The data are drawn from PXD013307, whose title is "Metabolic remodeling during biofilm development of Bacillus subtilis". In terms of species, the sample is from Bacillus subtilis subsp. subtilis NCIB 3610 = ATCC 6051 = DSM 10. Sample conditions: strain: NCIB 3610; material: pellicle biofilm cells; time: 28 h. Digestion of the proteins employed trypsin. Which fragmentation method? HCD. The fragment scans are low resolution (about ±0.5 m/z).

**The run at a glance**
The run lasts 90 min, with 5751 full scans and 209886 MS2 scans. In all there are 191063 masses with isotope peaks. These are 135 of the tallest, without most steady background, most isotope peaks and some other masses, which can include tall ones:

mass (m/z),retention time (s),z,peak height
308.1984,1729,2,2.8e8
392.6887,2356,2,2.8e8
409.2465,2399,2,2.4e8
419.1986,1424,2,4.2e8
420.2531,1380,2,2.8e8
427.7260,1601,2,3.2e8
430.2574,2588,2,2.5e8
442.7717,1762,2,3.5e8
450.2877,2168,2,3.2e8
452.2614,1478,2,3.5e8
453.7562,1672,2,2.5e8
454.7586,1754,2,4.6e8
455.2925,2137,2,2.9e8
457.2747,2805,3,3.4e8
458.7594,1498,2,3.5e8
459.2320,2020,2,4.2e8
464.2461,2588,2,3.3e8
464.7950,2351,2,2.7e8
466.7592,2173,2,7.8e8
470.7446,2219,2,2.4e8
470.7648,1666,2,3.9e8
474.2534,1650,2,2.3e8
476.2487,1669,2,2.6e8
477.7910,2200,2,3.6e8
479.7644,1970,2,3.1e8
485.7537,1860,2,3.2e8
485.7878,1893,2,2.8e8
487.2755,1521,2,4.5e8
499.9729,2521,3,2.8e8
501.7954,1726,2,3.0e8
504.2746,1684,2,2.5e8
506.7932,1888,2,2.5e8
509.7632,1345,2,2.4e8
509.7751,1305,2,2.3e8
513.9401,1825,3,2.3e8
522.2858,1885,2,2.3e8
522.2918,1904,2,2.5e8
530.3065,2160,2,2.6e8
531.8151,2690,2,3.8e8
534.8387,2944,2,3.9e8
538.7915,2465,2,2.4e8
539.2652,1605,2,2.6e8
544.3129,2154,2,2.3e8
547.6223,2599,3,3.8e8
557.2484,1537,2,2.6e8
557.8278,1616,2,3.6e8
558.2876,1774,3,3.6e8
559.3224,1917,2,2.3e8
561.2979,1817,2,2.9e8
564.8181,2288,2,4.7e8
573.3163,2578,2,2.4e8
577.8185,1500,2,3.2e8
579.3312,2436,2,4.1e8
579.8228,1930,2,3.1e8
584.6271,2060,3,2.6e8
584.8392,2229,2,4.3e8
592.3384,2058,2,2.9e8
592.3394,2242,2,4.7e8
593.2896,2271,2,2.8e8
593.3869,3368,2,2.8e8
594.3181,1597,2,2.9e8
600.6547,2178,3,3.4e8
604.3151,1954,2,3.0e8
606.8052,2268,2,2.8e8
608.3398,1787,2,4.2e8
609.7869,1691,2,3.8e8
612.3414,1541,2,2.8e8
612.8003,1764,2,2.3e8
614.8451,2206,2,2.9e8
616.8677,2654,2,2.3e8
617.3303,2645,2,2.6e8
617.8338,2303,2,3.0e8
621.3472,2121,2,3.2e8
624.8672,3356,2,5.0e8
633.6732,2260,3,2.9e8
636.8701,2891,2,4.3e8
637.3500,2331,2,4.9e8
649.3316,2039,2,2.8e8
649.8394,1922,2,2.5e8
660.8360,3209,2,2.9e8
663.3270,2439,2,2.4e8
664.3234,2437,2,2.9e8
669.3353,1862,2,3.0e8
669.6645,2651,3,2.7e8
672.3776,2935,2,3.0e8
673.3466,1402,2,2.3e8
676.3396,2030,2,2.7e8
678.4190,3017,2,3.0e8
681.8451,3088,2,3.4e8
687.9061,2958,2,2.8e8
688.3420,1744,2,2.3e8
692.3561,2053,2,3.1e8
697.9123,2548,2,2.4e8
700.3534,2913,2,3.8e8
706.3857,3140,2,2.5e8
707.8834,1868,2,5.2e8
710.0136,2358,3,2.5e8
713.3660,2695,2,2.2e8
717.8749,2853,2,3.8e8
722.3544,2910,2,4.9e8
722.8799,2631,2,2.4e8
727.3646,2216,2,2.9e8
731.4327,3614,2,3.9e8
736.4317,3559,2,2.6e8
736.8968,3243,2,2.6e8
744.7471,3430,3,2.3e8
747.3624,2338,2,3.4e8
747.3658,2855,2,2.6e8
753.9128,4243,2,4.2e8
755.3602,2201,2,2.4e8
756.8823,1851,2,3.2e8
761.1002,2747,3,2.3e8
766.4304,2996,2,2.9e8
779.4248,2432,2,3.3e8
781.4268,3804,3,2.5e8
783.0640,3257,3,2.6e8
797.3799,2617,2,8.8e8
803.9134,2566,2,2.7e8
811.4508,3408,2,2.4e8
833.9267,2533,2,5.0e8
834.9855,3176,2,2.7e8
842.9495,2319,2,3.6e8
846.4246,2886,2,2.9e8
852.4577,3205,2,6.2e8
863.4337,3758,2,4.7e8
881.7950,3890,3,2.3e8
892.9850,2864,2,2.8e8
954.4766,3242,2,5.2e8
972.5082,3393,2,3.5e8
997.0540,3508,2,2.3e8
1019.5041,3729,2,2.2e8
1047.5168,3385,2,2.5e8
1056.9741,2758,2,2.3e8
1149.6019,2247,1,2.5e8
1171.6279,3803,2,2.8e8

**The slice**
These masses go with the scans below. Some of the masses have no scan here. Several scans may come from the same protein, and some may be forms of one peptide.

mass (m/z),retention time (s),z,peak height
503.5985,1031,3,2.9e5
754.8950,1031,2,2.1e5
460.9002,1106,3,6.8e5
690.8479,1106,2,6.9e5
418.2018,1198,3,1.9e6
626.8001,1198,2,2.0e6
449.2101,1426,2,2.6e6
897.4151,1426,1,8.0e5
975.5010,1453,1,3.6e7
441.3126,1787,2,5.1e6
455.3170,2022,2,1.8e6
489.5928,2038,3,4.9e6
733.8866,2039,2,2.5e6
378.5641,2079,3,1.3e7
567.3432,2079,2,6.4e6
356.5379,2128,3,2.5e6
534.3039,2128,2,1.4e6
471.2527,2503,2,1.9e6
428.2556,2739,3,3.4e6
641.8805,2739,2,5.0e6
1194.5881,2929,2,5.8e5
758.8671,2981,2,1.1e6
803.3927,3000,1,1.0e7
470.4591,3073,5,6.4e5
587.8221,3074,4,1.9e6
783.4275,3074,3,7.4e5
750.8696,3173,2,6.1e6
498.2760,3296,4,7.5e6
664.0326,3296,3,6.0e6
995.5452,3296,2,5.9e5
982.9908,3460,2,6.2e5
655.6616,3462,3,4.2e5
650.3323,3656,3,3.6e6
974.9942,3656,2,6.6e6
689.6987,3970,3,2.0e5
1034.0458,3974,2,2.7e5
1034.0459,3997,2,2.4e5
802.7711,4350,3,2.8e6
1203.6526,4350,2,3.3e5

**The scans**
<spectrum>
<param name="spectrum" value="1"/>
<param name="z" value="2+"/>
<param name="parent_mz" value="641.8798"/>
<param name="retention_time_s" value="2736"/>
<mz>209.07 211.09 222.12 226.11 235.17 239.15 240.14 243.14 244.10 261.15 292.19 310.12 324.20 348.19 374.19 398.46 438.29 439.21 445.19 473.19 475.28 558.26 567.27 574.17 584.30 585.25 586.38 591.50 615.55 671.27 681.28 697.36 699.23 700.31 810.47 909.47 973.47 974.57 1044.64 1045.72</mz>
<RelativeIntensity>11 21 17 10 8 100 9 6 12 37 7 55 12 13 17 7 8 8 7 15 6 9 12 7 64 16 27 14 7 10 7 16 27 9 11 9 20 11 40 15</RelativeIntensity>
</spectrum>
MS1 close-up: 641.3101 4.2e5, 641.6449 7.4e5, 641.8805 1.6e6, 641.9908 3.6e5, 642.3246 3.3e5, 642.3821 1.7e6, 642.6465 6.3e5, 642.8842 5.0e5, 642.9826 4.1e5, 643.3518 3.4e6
Identified fragments: y2 at 261.15, y3 at 374.19, y5 at 584.30, y6 at 697.36, y7 at 810.47, y8 at 973.47, y9 at 1044.64, y10^2+ at 591.50, b2 at 239.15, b3 at 310.12, b4 at 473.19, b5 at 586.38, b6 at 699.23, b8 at 909.47, y2-H2O at 243.14, y2-NH3 at 244.10, y5-NH3 at 567.27, b3-H2O at 292.19, b6-H2O at 681.28, a2 at 211.09, a4 at 445.19, a5 at 558.26, y5 isotope at 585.25, b6 isotope at 700.31, y8 isotope at 974.57, y9 isotope at 1045.72
Best hit: THAYLLPLLNK
Confidence in the match: 0.99

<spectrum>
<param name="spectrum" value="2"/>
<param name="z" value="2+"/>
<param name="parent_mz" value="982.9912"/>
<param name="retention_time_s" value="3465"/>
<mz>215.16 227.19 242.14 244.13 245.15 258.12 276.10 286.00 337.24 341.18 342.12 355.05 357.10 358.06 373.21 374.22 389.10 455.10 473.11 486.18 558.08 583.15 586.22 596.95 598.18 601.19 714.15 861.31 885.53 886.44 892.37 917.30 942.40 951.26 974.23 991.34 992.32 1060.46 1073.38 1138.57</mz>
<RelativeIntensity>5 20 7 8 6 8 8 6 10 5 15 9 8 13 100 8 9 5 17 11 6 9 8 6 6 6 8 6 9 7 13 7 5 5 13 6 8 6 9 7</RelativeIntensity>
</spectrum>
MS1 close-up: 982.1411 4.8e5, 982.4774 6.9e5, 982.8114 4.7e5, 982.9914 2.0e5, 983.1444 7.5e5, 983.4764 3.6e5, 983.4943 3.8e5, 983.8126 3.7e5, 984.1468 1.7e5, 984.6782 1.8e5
Identified fragments: y2 at 276.10, y3 at 373.21, y4 at 486.18, y8 at 892.37, y9 at 991.34, y16^2+ at 917.30, b3 at 358.06, b4 at 473.11, b5 at 586.22, b6 at 714.15, b7 at 861.31, b9 at 1073.38, y2-H2O at 258.12, y3-H2O at 355.05, b4-H2O at 455.10, a5 at 558.08, y3 isotope at 374.22
Best hit: MPEDLQM[Oxidation]LVFSATIPEK
Confidence in the match: 0.99

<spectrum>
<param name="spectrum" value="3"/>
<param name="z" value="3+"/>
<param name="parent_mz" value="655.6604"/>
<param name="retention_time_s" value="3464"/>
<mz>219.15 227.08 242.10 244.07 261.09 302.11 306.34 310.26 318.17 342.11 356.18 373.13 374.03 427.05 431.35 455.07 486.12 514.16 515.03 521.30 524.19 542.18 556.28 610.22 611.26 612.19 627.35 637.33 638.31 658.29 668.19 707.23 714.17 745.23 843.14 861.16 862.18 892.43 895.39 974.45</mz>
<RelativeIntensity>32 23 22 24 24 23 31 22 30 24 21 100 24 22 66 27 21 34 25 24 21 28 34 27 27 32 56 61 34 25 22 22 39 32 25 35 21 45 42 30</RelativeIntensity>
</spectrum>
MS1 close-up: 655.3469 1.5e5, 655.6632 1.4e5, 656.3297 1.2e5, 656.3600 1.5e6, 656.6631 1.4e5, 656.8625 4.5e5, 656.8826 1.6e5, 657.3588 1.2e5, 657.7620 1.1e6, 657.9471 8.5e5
Same neutral mass as scan 2, at another charge and at about the same time. Recurring here: that scan's b6, b7, y3, y4 and y8.
Identified fragments: y3 at 373.13, y4 at 486.12, y6 at 658.29, y7 at 745.23, y8 at 892.43, b6 at 714.17, b7 at 861.16, b8 at 974.45, y3-NH3 at 356.18, b4-H2O at 455.07, b7-H2O at 843.14, y3 isotope at 374.03, b7 isotope at 862.18
Best hit: MPEDLQM[Oxidation]LVFSATIPEK
Confidence in the match: 0.85
Also possible: M[Oxidation]PEDLQMLVFSATIPEK (0.15)
The peaks do not settle the modification site.

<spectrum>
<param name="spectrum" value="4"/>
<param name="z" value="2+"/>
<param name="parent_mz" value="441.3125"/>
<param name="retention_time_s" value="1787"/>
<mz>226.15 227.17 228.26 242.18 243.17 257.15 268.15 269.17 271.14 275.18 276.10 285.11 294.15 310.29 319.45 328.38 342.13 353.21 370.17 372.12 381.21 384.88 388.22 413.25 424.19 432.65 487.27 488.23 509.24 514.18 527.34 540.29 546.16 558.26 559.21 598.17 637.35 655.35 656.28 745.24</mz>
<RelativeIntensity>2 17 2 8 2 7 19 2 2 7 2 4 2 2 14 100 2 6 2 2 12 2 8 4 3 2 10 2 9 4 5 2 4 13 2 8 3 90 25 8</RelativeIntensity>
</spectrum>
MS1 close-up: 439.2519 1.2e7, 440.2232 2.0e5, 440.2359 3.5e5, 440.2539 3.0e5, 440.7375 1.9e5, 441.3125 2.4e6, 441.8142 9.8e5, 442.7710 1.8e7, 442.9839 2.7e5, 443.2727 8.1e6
Identified fragments: y2 at 275.18, y3 at 388.22, y4 at 487.27, y5 at 558.26, y6 at 655.35, y6^2+ at 328.38, b2 at 227.17, y2-H2O at 257.15, y3-H2O at 370.17, y6-H2O at 637.35, y4 isotope at 488.23, y5 isotope at 559.21, y6 isotope at 656.28
Best hit: LIPAVLKK
Confidence in the match: 0.99

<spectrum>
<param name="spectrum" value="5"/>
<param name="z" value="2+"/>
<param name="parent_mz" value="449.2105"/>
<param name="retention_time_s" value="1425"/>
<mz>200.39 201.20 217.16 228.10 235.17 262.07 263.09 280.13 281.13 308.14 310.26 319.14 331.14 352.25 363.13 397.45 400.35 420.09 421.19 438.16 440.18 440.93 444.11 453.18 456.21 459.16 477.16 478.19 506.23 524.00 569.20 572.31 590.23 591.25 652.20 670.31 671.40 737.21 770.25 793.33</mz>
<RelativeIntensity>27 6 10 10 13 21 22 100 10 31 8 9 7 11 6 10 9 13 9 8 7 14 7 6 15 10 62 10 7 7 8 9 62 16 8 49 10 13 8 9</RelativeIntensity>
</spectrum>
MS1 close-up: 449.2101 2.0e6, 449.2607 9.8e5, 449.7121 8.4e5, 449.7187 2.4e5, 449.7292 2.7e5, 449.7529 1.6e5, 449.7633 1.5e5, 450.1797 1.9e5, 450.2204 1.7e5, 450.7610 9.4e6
Identified fragments: y2 at 262.07, y3 at 363.13, y4 at 420.09, y5 at 477.16, y6 at 590.23, y7 at 737.21, b2 at 308.14, y5-H2O at 459.16, a2 at 280.13, prec-H2O^2+ at 440.18, y6 isotope at 591.25
Best hit: C[Carbamidomethyl]FIGGTDK
Confidence in the match: 0.99

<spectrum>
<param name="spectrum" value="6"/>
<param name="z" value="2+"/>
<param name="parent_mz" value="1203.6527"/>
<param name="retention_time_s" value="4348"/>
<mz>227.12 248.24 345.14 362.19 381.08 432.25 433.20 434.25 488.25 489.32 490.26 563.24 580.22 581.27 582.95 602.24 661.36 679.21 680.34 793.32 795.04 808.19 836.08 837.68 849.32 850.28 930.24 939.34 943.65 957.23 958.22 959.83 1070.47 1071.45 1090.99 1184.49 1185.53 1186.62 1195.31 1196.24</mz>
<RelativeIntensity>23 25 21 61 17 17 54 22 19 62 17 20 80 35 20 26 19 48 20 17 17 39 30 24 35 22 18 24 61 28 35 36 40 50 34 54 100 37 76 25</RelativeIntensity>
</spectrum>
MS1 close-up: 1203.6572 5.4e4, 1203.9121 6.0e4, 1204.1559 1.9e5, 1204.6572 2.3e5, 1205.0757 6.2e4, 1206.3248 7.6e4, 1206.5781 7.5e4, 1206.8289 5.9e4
Identified fragments: y2 at 248.24, y3 at 362.19, y4 at 433.20, y5 at 580.22, y6 at 679.21, y8 at 849.32, y15^2+ at 837.68, y17^2+ at 959.83, y19^2+ at 1090.99, b2 at 227.12, b4 at 489.32, b5 at 602.24, b8 at 957.23, b9 at 1070.47, b10 at 1184.49, y3-NH3 at 345.14, y6-H2O at 661.36, b8-H2O at 939.34, y5-NH3 or y10^2+ at 563.24, y4 isotope at 434.25, b4 isotope at 490.26, y5 isotope at 581.27, y6 isotope at 680.34, y8 isotope at 850.28
Best hit: LLFDIMSHLNPYLGIVFANTK
Confidence in the match: 0.99

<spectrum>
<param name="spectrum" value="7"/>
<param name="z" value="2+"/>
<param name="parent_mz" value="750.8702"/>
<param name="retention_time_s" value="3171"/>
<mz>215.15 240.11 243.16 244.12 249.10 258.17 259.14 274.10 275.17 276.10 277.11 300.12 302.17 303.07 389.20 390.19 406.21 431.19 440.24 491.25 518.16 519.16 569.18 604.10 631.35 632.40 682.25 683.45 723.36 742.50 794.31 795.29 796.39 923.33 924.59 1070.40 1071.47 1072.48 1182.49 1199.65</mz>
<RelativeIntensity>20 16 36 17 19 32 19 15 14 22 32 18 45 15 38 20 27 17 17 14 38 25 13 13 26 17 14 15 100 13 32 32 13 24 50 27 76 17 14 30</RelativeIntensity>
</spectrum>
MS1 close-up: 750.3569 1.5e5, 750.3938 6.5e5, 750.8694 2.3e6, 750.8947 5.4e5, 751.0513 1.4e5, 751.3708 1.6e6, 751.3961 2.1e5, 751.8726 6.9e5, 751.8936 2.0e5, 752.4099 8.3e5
Identified fragments: y2 at 276.10, y3 at 389.20, y4 at 518.16, y5 at 631.35, y6 at 794.31, y7 at 923.33, y8 at 1070.40, y9 at 1199.65, b3 at 302.17, b4 at 431.19, y9-NH3 at 1182.49, a3 at 274.10
Best hit: MGIEFEYLELEK
Confidence in the match: 0.99

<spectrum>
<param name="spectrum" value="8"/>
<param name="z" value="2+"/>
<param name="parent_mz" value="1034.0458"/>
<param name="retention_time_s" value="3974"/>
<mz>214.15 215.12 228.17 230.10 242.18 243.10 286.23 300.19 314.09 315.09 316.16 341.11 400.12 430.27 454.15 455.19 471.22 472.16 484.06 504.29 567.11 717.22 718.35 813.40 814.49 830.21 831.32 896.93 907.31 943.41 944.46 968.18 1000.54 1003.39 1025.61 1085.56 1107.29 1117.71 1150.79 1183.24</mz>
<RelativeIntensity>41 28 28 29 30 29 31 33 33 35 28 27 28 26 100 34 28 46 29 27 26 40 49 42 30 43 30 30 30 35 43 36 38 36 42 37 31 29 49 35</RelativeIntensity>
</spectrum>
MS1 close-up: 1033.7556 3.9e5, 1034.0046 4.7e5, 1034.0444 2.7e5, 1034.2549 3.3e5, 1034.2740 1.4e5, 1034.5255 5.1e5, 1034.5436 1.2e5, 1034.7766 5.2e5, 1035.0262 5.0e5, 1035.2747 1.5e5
Identified fragments: y4 at 430.27, y7 at 717.22, y8 at 830.21, y9 at 943.41, y9^2+ at 472.16, b2 at 242.18, b4 at 471.22, y2-H2O at 228.17, b4-NH3 at 454.15, b5-NH3 at 567.11, a2 at 214.15, b4-NH3 isotope at 455.19, y8 isotope at 831.32
Best hit: QINDLEFTYIIATDLAAR
Confidence in the match: 0.90

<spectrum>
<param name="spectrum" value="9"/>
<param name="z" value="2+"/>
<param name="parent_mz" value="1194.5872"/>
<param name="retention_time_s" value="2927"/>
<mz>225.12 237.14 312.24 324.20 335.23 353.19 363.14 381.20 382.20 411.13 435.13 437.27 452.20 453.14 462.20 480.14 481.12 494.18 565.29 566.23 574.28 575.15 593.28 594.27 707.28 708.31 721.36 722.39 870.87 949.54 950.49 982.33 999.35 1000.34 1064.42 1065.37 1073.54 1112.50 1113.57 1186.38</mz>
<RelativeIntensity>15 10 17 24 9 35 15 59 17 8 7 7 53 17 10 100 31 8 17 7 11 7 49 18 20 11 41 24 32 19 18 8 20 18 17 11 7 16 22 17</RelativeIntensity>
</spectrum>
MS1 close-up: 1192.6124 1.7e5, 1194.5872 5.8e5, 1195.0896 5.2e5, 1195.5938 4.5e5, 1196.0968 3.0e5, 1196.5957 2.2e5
Identified fragments: y2 at 312.24, y3 at 411.13, y4 at 574.28, y5 at 721.36, y7 at 949.54, y8 at 1064.42, b4 at 381.20, b5 at 480.14, b6 at 593.28, b7 at 707.28, b9 at 999.35, b10 at 1112.50, b4-H2O at 363.14, b5-H2O at 462.20, b9-NH3 at 982.33, a4 at 353.19, a5 at 452.20, a6 at 565.29, prec-NH3^2+ at 1186.38, b4 isotope at 382.20, b5 isotope at 481.12, b6 isotope at 594.27, b7 isotope at 708.31, y5 isotope at 722.39, y8 isotope at 1065.37
Best hit: GVSHVINYELPDDLDFYVHR
Confidence in the match: 0.99

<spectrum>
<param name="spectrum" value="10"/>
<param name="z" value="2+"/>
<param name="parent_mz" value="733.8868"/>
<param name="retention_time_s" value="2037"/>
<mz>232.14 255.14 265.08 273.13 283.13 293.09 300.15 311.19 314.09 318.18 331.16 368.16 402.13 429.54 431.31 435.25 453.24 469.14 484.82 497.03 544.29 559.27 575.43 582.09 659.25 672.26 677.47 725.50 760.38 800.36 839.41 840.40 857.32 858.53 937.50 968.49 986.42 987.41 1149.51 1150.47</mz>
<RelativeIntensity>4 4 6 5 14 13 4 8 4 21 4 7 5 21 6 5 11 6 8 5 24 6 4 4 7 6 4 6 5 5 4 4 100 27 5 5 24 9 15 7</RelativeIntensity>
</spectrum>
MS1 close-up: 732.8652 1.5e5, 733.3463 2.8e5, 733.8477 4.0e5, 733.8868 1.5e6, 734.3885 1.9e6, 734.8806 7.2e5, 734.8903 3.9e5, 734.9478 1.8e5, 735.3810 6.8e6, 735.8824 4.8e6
Identified fragments: y3 at 431.31, y4 at 544.29, y5 at 659.25, y6 at 760.38, y7 at 857.32, y7^2+ at 429.54, y8 at 986.42, y9 at 1149.51, y9^2+ at 575.43, y11^2+ at 677.47, b3 at 318.18, y7-H2O at 839.41, y7-NH3 at 840.40, y8-H2O at 968.49, y8-H2O^2+ at 484.82, b3-H2O at 300.15, a4 at 453.24, a5 at 582.09, y8 isotope at 987.41, y9 isotope at 1150.47
Best hit: LGFYEPTDIQKR
Confidence in the match: 0.99

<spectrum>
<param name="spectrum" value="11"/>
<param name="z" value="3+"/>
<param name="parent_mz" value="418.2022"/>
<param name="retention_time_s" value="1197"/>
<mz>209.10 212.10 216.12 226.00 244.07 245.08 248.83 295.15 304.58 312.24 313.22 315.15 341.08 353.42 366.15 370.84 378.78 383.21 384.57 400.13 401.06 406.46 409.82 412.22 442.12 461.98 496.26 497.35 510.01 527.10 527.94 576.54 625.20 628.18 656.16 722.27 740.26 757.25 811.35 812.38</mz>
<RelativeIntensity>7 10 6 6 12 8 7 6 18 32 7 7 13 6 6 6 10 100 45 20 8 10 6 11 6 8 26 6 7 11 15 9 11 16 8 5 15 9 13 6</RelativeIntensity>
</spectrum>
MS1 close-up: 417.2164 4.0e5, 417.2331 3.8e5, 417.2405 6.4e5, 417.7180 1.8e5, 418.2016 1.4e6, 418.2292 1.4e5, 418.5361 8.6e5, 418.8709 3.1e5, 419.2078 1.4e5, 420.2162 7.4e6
Identified fragments: y2 at 312.24, y3 at 383.21, y4 at 496.26, y5 at 625.20, y7 at 811.35, y7^2+ at 406.46, y9^2+ at 527.94, y10^2+ at 576.54, y10^3+ at 384.57, b4 at 442.12, b6 at 628.18, b7 at 757.25, y3-NH3 at 366.15, y6-H2O at 722.27, y5-NH3^2+ or y5-H2O^2+ at 304.58, y6 or b7-NH3 at 740.26, prec-H2O^3+ at 412.22, y4 isotope at 497.35, y7 isotope at 812.38
Best hit: TPNEADEIAHR
Confidence in the match: 0.99

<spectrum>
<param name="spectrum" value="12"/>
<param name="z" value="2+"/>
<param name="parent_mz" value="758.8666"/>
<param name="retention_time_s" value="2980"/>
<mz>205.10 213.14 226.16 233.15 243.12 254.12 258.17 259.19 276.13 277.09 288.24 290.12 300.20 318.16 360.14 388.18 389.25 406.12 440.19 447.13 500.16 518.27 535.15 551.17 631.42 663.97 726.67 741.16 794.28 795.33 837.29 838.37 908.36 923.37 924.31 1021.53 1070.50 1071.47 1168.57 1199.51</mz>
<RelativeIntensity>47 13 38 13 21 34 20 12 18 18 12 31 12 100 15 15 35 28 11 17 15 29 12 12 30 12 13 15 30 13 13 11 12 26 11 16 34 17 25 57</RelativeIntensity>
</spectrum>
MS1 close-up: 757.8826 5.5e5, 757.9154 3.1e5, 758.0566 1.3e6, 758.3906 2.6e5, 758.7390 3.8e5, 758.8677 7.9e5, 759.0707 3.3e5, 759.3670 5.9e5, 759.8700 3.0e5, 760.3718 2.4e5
Relative to scan 7, this peptide measures about 15.99 Da heavier. Recurring here: scan 7's y2, y3, y4, y5, y6, y7, y8 and y9. Moved by the same mass: scan 7's b3 to 318.16, b4 to 447.13.
Identified fragments: y2 at 276.13, y3 at 389.25, y4 at 518.27, y5 at 631.42, y6 at 794.28, y7 at 923.37, y8 at 1070.50, y9 at 1199.51, b2 at 205.10, b3 at 318.16, b4 at 447.13, y2-H2O at 258.17, y4-H2O at 500.16, b3-H2O at 300.20, a3 at 290.12, y6 isotope at 795.33, y7 isotope at 924.31, y8 isotope at 1071.47
Best hit: M[Oxidation]GIEFEYLELEK
Confidence in the match: 0.99

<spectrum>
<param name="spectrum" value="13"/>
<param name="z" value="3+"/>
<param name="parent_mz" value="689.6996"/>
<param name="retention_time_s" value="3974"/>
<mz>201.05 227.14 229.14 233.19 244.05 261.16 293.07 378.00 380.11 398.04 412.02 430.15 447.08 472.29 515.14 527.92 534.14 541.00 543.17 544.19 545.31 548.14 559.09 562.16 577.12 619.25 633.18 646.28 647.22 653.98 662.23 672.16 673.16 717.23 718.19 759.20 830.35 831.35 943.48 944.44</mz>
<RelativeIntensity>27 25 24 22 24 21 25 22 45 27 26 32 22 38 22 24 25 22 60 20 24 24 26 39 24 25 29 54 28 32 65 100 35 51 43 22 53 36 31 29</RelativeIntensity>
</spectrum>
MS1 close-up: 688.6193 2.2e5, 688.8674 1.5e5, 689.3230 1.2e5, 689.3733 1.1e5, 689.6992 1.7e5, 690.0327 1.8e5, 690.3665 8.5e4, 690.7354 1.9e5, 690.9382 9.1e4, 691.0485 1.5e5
The same neutral mass as scan 8, at another charge and at about the same time. The peaks in common include scan 8's y4, y7, y8, y9 and y9^2+.
Identified fragments: y4 at 430.15, y6 at 646.28, y7 at 717.23, y8 at 830.35, y9 at 943.48, y9^2+ at 472.29, b10^2+ at 619.25, y5 or y10-NH3^2+ at 545.31, y6 isotope at 647.22, y8 isotope at 831.35
Best hit: QINDLEFTYIIATDLAAR
Confidence in the match: 0.90

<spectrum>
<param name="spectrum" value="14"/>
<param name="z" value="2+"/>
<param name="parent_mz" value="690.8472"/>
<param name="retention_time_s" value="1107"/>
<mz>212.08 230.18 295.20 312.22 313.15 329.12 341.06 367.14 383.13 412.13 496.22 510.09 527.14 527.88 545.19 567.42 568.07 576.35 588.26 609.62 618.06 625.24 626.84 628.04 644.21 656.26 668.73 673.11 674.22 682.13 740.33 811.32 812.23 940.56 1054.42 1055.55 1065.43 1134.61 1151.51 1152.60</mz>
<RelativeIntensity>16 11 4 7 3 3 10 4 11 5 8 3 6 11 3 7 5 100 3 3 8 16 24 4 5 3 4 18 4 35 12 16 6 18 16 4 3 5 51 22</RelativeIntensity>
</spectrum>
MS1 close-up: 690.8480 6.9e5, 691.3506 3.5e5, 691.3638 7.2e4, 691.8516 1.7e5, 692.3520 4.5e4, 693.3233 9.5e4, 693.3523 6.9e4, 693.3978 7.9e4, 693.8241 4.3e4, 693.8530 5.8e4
Compared with scan 11, this peptide measures about 128.10 Da heavier. The peaks in common include that scan's y2, y3, y4, y5, y7, y9^2+ and y10^2+.
Identified fragments: y2 at 312.22, y3 at 383.13, y4 at 496.22, y5 at 625.24, y6 at 740.33, y7 at 811.32, y8 at 940.56, y9 at 1054.42, y9^2+ at 527.88, y10 at 1151.51, y10^2+ at 576.35, y11^2+ at 626.84, b2 at 230.18, y2-NH3 at 295.20, y10-NH3 at 1134.61, b2-H2O at 212.08, prec-H2O^2+ at 682.13, y7 isotope at 812.23, y9 isotope at 1055.55, y10 isotope at 1152.60
Best hit: KTPNEADEIAHR
Confidence in the match: 0.99

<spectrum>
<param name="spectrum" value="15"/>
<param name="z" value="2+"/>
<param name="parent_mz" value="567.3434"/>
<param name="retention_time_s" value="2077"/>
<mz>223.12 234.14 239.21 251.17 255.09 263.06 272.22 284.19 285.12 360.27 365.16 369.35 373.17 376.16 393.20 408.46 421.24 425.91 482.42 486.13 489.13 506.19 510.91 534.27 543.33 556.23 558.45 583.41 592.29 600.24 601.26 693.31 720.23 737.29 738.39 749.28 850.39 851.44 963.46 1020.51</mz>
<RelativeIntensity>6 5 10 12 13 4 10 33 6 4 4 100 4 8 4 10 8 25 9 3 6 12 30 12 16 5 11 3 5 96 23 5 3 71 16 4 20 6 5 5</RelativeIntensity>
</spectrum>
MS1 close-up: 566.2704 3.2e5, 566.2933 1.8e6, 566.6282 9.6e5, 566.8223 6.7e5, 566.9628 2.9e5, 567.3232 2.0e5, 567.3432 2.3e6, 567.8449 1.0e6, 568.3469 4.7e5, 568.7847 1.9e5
Identified fragments: y3 at 373.17, y4 at 486.13, y5 at 543.33, y6 at 600.24, y7 at 737.29, y7^2+ at 369.35, y8 at 850.39, y8^2+ at 425.91, y9 at 963.46, y9^2+ at 482.42, y10 at 1020.51, y10^2+ at 510.91, b3 at 284.19, b5 at 534.27, y2-NH3 at 255.09, y6-NH3 at 583.41, y7-NH3 at 720.23, y7-H2O^2+ at 360.27, a5 at 506.19, y2 or y5^2+ at 272.22, prec-H2O^2+ at 558.45, y6 isotope at 601.26, y7 isotope at 738.39, y8 isotope at 851.44
Best hit: IGLLHGGLTPR
Confidence in the match: 0.99

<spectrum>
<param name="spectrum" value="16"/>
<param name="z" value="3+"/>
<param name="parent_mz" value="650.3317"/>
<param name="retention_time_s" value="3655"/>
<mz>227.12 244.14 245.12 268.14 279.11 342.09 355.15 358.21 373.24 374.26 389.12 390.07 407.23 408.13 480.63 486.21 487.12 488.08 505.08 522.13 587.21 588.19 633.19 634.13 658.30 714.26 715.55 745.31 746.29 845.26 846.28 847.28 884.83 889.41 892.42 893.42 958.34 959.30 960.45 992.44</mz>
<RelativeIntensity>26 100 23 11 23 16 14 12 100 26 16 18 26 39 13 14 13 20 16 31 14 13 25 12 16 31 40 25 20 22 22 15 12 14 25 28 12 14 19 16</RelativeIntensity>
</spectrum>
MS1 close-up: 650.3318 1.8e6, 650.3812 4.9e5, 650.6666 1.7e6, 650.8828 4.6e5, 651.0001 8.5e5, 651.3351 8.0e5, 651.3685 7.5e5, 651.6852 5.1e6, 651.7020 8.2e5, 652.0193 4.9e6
Against scan 3, this peptide measures about 15.99 Da lighter. The peaks in common include that scan's b6, y3, y4, y6, y7 and y8. Shifted by that mass: that scan's b7 to 845.26, b8 to 958.34.
Identified fragments: y3 at 373.24, y4 at 486.21, y4^2+ at 244.14, y5 at 587.21, y6 at 658.30, y7 at 745.31, y8 at 892.42, b6 at 714.26, b7 at 845.26, b8 at 958.34, y3-H2O at 355.15, y3 isotope at 374.26
Best hit: MPEDLQMLVFSATIPEK
Confidence in the match: 0.99

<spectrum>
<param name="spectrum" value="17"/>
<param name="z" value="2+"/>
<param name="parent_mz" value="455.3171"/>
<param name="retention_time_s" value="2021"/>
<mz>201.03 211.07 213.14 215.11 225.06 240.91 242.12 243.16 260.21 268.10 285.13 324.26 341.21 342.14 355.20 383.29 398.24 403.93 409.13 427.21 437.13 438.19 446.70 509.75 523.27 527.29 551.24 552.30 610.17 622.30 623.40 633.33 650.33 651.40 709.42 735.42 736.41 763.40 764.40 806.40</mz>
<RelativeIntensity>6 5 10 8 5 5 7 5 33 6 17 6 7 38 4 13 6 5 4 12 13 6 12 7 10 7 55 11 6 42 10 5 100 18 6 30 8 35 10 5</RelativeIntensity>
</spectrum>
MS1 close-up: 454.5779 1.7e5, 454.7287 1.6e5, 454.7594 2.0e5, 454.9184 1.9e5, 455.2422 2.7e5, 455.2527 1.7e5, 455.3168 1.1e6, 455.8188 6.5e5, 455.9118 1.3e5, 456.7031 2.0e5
Identified fragments: y2 at 260.21, y5 at 527.29, b3 at 383.29, b5 at 551.24, b6 at 650.33, b7 at 763.40, y3-H2O at 341.21, y3-NH3 at 342.14, b6-NH3 at 633.33, a3 at 355.20, a5 at 523.27, a7 or y7-H2O at 735.42, b5 isotope at 552.30, b6 isotope at 651.40, b7 isotope at 764.40
Best hit: RLIPAVLK
Confidence in the match: 0.99

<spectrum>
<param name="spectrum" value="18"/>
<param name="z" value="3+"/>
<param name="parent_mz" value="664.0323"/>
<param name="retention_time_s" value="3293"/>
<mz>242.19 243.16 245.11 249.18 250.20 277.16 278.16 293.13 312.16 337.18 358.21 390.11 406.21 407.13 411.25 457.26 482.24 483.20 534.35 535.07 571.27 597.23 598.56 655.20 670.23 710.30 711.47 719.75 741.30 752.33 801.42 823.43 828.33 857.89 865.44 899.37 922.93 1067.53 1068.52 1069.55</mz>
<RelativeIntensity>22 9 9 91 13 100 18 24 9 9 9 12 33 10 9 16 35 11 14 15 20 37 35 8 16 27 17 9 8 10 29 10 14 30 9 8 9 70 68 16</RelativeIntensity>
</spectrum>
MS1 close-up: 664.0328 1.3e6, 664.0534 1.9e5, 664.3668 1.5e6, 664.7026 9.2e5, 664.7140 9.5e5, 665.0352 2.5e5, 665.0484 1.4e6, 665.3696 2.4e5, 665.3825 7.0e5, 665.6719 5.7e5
Identified fragments: y2 at 312.16, y3 at 411.25, y4 at 482.24, y5 at 597.23, y6 at 710.30, y7 at 823.43, y9 at 1067.53, y10^2+ at 598.56, y11^2+ at 655.20, y12^2+ at 719.75, y13^2+ at 801.42, y14^2+ at 857.89, b3 at 390.11, b15-H2O^2+ at 899.37, a2 at 249.18, b2 or b4^2+ at 277.16, y9^2+ or y13^3+ at 534.35, y4 isotope at 483.20
Best hit: FELYELKPFIIDAVHR
Confidence in the match: 0.99

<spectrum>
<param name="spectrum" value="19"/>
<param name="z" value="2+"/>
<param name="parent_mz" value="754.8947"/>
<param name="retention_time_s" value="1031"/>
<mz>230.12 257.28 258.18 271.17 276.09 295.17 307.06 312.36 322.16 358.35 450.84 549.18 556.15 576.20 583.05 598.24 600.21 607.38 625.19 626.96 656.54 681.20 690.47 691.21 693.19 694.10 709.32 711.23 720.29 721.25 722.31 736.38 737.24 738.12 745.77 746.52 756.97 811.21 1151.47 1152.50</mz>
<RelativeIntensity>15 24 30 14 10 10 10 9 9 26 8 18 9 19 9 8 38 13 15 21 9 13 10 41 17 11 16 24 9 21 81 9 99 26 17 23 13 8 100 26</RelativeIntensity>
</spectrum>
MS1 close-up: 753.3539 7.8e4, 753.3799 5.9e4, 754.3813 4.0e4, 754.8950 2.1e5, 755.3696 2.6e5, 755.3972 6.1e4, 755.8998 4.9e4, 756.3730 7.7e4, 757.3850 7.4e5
Relative to scan 14, this peptide measures about 128.09 Da heavier. Recurring here: scan 14's y2, y5, y7, y10, y10^2+ and y11^2+. Moved by the same mass: that scan's b2 to 358.35 (b3 here).
Identified fragments: y2 at 312.36, y5 at 625.19, y7 at 811.21, y10 at 1151.47, y10^2+ at 576.20, y11^2+ at 626.96, y12^2+ at 691.21, b2 at 257.28, b3 at 358.35, y2-NH3 at 295.17, y5-H2O at 607.38, prec-H2O^2+ at 745.77, y10 isotope at 1152.50
Best hit: KKTPNEADEIAHR
Confidence in the match: 0.99

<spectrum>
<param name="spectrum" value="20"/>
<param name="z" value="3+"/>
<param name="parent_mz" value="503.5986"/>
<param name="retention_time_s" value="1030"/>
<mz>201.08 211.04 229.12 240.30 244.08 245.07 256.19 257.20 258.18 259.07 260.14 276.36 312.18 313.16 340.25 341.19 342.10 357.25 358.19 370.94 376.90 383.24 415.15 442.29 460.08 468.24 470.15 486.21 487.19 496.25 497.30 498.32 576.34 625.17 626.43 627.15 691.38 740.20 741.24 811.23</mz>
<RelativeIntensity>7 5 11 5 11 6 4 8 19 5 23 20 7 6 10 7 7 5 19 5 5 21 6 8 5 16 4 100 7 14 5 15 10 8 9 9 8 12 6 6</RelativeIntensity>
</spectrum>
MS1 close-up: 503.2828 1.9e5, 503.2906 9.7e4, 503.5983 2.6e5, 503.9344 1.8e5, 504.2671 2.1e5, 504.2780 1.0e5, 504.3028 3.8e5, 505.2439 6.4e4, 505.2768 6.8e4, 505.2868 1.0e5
The same neutral mass as scan 19, at another charge and at about the same time. The peaks in common include that scan's b2, b3, y2, y5, y7, y10^2+ and y11^2+.
Identified fragments: y2 at 312.18, y3 at 383.24, y4 at 496.25, y5 at 625.17, y6 at 740.20, y7 at 811.23, y10^2+ at 576.34, y11^2+ at 627.15, b2 at 257.20, b3 at 358.19, b3-H2O at 340.25, b9-H2O^2+ at 498.32, a2 at 229.12, y4 isotope at 497.30, y6 isotope at 741.24
Best hit: KKTPNEADEIAHR
Confidence in the match: 0.99

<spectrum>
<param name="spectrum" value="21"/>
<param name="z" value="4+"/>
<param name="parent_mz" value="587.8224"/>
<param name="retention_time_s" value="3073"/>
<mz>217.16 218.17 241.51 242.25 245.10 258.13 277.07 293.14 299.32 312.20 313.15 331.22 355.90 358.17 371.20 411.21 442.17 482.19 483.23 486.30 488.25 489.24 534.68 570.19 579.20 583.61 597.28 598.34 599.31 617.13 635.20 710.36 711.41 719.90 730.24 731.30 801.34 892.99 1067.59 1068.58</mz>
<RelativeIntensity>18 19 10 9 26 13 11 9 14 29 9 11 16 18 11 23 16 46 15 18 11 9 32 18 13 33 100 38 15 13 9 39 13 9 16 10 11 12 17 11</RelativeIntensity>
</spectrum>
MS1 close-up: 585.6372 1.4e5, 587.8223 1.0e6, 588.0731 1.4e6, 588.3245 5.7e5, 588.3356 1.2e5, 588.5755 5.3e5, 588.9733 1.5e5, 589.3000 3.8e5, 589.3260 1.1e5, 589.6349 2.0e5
Compared with scan 18, this peptide measures about 358.19 Da heavier. The peaks in common include scan 18's y2, y3, y4, y5, y6, y9, y12^2+ and y13^2+.
Identified fragments: y2 at 312.20, y3 at 411.21, y4 at 482.19, y5 at 597.28, y5^2+ at 299.32, y6 at 710.36, y6^2+ at 355.90, y9 at 1067.59, y12^2+ at 719.90, y13^2+ at 801.34, b5 at 635.20, b4-H2O at 488.25, a3 at 331.22, y9^2+ or y13^3+ at 534.68, prec-H2O^4+ at 583.61, y4 isotope at 483.23, y6 isotope at 711.41, y9 isotope at 1068.58
Best hit: ETKFELYELKPFIIDAVHR
Confidence in the match: 0.99

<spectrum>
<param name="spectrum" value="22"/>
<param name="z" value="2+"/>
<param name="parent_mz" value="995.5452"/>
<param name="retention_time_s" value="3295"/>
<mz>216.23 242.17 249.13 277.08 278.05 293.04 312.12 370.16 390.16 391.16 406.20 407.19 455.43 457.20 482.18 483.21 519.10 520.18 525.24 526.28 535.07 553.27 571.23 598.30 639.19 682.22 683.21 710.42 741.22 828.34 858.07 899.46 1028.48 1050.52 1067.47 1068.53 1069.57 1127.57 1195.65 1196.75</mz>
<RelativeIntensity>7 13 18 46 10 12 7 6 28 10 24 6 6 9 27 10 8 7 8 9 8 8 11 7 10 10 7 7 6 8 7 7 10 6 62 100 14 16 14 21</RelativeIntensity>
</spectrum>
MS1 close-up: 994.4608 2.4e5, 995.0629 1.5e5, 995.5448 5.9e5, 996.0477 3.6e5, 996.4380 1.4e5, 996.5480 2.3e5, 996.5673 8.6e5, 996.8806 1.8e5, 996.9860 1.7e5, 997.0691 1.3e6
The same neutral mass as scan 18, at another charge and at about the same time. The peaks in common include that scan's b3, y2, y4, y6, y9 and y10^2+.
Identified fragments: y2 at 312.12, y4 at 482.18, y6 at 710.42, y9 at 1067.47, y10 at 1195.65, y10^2+ at 598.30, b2 at 277.08, b3 at 390.16, b4 at 553.27, b5 at 682.22, y9-NH3 at 1050.52, b4-H2O at 535.07, a2 at 249.13, a4 at 525.24, b3 isotope at 391.16, y4 isotope at 483.21
Best hit: FELYELKPFIIDAVHR
Confidence in the match: 0.99

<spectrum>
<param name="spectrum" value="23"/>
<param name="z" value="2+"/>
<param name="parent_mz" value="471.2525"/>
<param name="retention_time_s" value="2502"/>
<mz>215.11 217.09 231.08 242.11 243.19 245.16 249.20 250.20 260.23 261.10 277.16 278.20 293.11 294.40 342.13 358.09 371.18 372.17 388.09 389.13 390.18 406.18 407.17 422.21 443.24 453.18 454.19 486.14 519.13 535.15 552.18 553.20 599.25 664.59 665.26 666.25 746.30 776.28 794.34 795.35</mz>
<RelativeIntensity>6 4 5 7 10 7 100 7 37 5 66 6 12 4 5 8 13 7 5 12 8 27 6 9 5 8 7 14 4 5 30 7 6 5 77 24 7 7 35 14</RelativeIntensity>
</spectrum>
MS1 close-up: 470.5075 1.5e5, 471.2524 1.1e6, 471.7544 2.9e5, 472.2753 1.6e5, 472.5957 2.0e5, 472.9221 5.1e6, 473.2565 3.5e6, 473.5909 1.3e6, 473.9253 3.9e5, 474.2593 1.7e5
Identified fragments: y2 at 260.23, y3 at 389.13, y4 at 552.18, y5 at 665.26, y6 at 794.34, b2 at 277.16, y2-H2O at 242.11, y2-NH3 at 243.19, y3-H2O at 371.18, y6-H2O at 776.28, a2 at 249.20, y5 isotope at 666.25
Best hit: FELYELK
Confidence in the match: 0.99

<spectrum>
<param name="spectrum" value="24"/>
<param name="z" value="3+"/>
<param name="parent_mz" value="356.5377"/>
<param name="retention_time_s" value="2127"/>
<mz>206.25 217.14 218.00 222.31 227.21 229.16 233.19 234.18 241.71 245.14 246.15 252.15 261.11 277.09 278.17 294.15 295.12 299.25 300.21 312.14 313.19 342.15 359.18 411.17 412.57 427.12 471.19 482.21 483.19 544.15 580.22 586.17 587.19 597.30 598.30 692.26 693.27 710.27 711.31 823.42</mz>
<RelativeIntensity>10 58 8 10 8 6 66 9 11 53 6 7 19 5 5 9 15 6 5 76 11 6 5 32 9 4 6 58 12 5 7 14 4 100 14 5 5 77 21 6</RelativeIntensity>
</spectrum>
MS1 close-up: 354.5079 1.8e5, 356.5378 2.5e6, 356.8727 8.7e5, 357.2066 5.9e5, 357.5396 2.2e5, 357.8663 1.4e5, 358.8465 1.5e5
Compared with scan 18, the neutral mass is about 922.48 Da lighter. The peaks in common include that scan's y2, y3, y4, y5, y6 and y7.
Identified fragments: y2 at 312.14, y3 at 411.17, y3^2+ at 206.25, y4 at 482.21, y4^2+ at 241.71, y5 at 597.30, y5^2+ at 299.25, y6 at 710.27, y7 at 823.42, y7^2+ at 412.57, b2 at 245.14, b4 at 471.19, b5 at 586.17, y2-NH3 at 295.12, y5-NH3 at 580.22, b4-H2O^2+ at 227.21, a2 at 217.14, y2-H2O or b5^2+ at 294.15, y4 isotope at 483.19, b5 isotope at 587.19, y5 isotope at 598.30, y6 isotope at 711.31
Best hit: PFIIDAVHR
Confidence in the match: 0.99

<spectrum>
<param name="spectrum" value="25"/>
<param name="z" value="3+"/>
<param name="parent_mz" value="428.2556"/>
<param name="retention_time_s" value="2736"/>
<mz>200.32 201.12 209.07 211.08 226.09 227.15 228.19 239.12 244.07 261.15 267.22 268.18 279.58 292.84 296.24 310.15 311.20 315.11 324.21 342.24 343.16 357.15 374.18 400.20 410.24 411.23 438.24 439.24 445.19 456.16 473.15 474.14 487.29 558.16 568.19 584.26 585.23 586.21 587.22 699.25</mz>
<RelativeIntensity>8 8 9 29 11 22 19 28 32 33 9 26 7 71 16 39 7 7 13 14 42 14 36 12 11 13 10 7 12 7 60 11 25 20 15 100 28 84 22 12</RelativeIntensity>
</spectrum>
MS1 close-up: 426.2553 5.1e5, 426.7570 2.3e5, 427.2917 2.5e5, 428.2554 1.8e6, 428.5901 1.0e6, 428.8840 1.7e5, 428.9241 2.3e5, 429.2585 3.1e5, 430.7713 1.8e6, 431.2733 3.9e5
Same neutral mass as scan 1, in a different charge state and at about the same time. The peaks in common include that scan's b2, b3, b4, b5, b6, y2, y3 and y5.
Identified fragments: y2 at 261.15, y3 at 374.18, y5 at 584.26, y5^2+ at 292.84, b2 at 239.12, b3 at 310.15, b4 at 473.15, b5 at 586.21, b6 at 699.25, y3-NH3 at 357.15, b4-NH3 at 456.16, a2 at 211.08, a4 at 445.19, y4^2+ or y2-NH3 at 244.07, y4 or y8^2+ at 487.29, b4 isotope at 474.14, y5 isotope at 585.23, b5 isotope at 587.22
Best hit: THAYLLPLLNK
Confidence in the match: 0.99

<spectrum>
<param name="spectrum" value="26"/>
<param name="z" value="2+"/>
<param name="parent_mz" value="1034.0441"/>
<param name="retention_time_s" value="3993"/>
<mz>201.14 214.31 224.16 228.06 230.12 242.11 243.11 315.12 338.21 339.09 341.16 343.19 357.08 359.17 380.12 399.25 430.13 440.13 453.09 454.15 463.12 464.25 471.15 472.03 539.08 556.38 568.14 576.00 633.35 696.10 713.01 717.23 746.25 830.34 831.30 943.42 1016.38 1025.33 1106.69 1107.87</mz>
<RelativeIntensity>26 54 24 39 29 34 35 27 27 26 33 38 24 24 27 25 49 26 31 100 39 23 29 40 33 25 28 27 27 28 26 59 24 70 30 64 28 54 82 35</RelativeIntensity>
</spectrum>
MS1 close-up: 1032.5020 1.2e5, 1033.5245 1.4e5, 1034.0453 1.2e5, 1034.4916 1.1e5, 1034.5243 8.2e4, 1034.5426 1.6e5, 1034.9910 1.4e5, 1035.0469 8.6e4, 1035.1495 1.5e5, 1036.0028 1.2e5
The same neutral mass as scan 13, in a different charge state and at about the same time. Recurring here: that scan's y4, y7, y8, y9 and y9^2+.
Identified fragments: y4 at 430.13, y7 at 717.23, y8 at 830.34, y9 at 943.42, y9^2+ at 472.03, y10 at 1106.69, b2 at 242.11, b4 at 471.15, y2-H2O at 228.06, b2-H2O at 224.16, b3-H2O at 338.21, b4-H2O at 453.09, b4-NH3 at 454.15, b6-NH3 at 696.10, y8 isotope at 831.30, y10 isotope at 1107.87
Best hit: QINDLEFTYIIATDLAAR
Confidence in the match: 0.90

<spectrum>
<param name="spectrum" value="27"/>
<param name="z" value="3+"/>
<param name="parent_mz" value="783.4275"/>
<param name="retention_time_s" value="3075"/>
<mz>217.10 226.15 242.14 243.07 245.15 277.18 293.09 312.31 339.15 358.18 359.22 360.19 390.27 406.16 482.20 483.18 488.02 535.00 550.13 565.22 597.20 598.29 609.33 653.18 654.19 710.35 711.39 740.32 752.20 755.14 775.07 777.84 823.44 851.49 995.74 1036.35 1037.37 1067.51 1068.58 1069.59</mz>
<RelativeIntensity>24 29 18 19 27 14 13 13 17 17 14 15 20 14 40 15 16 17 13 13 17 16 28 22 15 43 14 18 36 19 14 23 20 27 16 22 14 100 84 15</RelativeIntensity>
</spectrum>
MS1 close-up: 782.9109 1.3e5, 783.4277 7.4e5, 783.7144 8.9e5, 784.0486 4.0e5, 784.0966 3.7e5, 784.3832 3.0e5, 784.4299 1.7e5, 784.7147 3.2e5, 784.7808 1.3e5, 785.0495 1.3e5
The same neutral mass as scan 21, at another charge and at about the same time. Shared peaks include scan 21's y4, y5, y6 and y9.
Identified fragments: y4 at 482.20, y5 at 597.20, y6 at 710.35, y7 at 823.44, y9 at 1067.51, y16^2+ at 995.74, y4 isotope at 483.18, y6 isotope at 711.39, y9 isotope at 1068.58
Best hit: ETKFELYELKPFIIDAVHR
Confidence in the match: 0.90

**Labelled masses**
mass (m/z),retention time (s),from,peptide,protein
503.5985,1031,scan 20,KKTPNEADEIAHR,cshB
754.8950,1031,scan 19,KKTPNEADEIAHR,cshB
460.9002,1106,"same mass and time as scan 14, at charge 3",KTPNEADEIAHR,cshB
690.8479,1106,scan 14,KTPNEADEIAHR,cshB
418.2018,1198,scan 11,TPNEADEIAHR,cshB
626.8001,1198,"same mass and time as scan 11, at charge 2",TPNEADEIAHR,cshB
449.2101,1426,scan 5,C[Carbamidomethyl]FIGGTDK,cshB
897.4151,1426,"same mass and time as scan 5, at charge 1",C[Carbamidomethyl]FIGGTDK,cshB
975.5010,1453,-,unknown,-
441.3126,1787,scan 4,LIPAVLKK,cshB
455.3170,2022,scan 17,RLIPAVLK,cshB
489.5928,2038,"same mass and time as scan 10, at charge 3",LGFYEPTDIQKR,cshB
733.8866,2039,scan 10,LGFYEPTDIQKR,cshB
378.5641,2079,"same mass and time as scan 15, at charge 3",IGLLHGGLTPR,cshB
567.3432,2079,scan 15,IGLLHGGLTPR,cshB
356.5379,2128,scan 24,PFIIDAVHR,cshB
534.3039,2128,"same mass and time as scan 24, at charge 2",PFIIDAVHR,cshB
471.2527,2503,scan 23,FELYELK,cshB
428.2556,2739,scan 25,THAYLLPLLNK,cshB
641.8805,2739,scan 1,THAYLLPLLNK,cshB
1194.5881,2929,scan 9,GVSHVINYELPDDLDFYVHR,cshB
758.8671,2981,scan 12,M[Oxidation]GIEFEYLELEK,cshB
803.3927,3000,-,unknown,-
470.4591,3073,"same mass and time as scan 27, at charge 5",ETKFELYELKPFIIDAVHR,cshB
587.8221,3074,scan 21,ETKFELYELKPFIIDAVHR,cshB
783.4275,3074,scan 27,ETKFELYELKPFIIDAVHR,cshB
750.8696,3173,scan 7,MGIEFEYLELEK,cshB
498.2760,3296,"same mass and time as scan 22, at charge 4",FELYELKPFIIDAVHR,cshB
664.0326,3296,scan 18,FELYELKPFIIDAVHR,cshB
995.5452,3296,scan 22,FELYELKPFIIDAVHR,cshB
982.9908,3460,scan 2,MPEDLQM[Oxidation]LVFSATIPEK,cshB
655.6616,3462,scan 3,MPEDLQM[Oxidation]LVFSATIPEK (site uncertain),cshB
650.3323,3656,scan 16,MPEDLQMLVFSATIPEK,cshB
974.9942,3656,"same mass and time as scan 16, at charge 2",MPEDLQMLVFSATIPEK,cshB
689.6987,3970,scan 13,QINDLEFTYIIATDLAAR,cshB
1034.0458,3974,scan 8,QINDLEFTYIIATDLAAR,cshB
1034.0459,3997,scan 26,QINDLEFTYIIATDLAAR,cshB
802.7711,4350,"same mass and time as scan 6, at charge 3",LLFDIMSHLNPYLGIVFANTK,cshB
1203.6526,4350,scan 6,LLFDIMSHLNPYLGIVFANTK,cshB

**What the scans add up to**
- Scans 1, 2, 3, 4, 5, 6, 7, 8, 9, 10, 11, 12, 13, 14, 15, 16, 17, 18, 19, 20, 21, 22, 23, 24, 25, 26 and 27: 18 peptides of DEAD-box ATP-dependent RNA helicase CshB (cshB, P54475). These scans cover residues 3-41, 55-65, 108-115, 177-193, 235-255, 272-282, 290-307, 313-332, 363-374 and 390-402 of its 438 residues.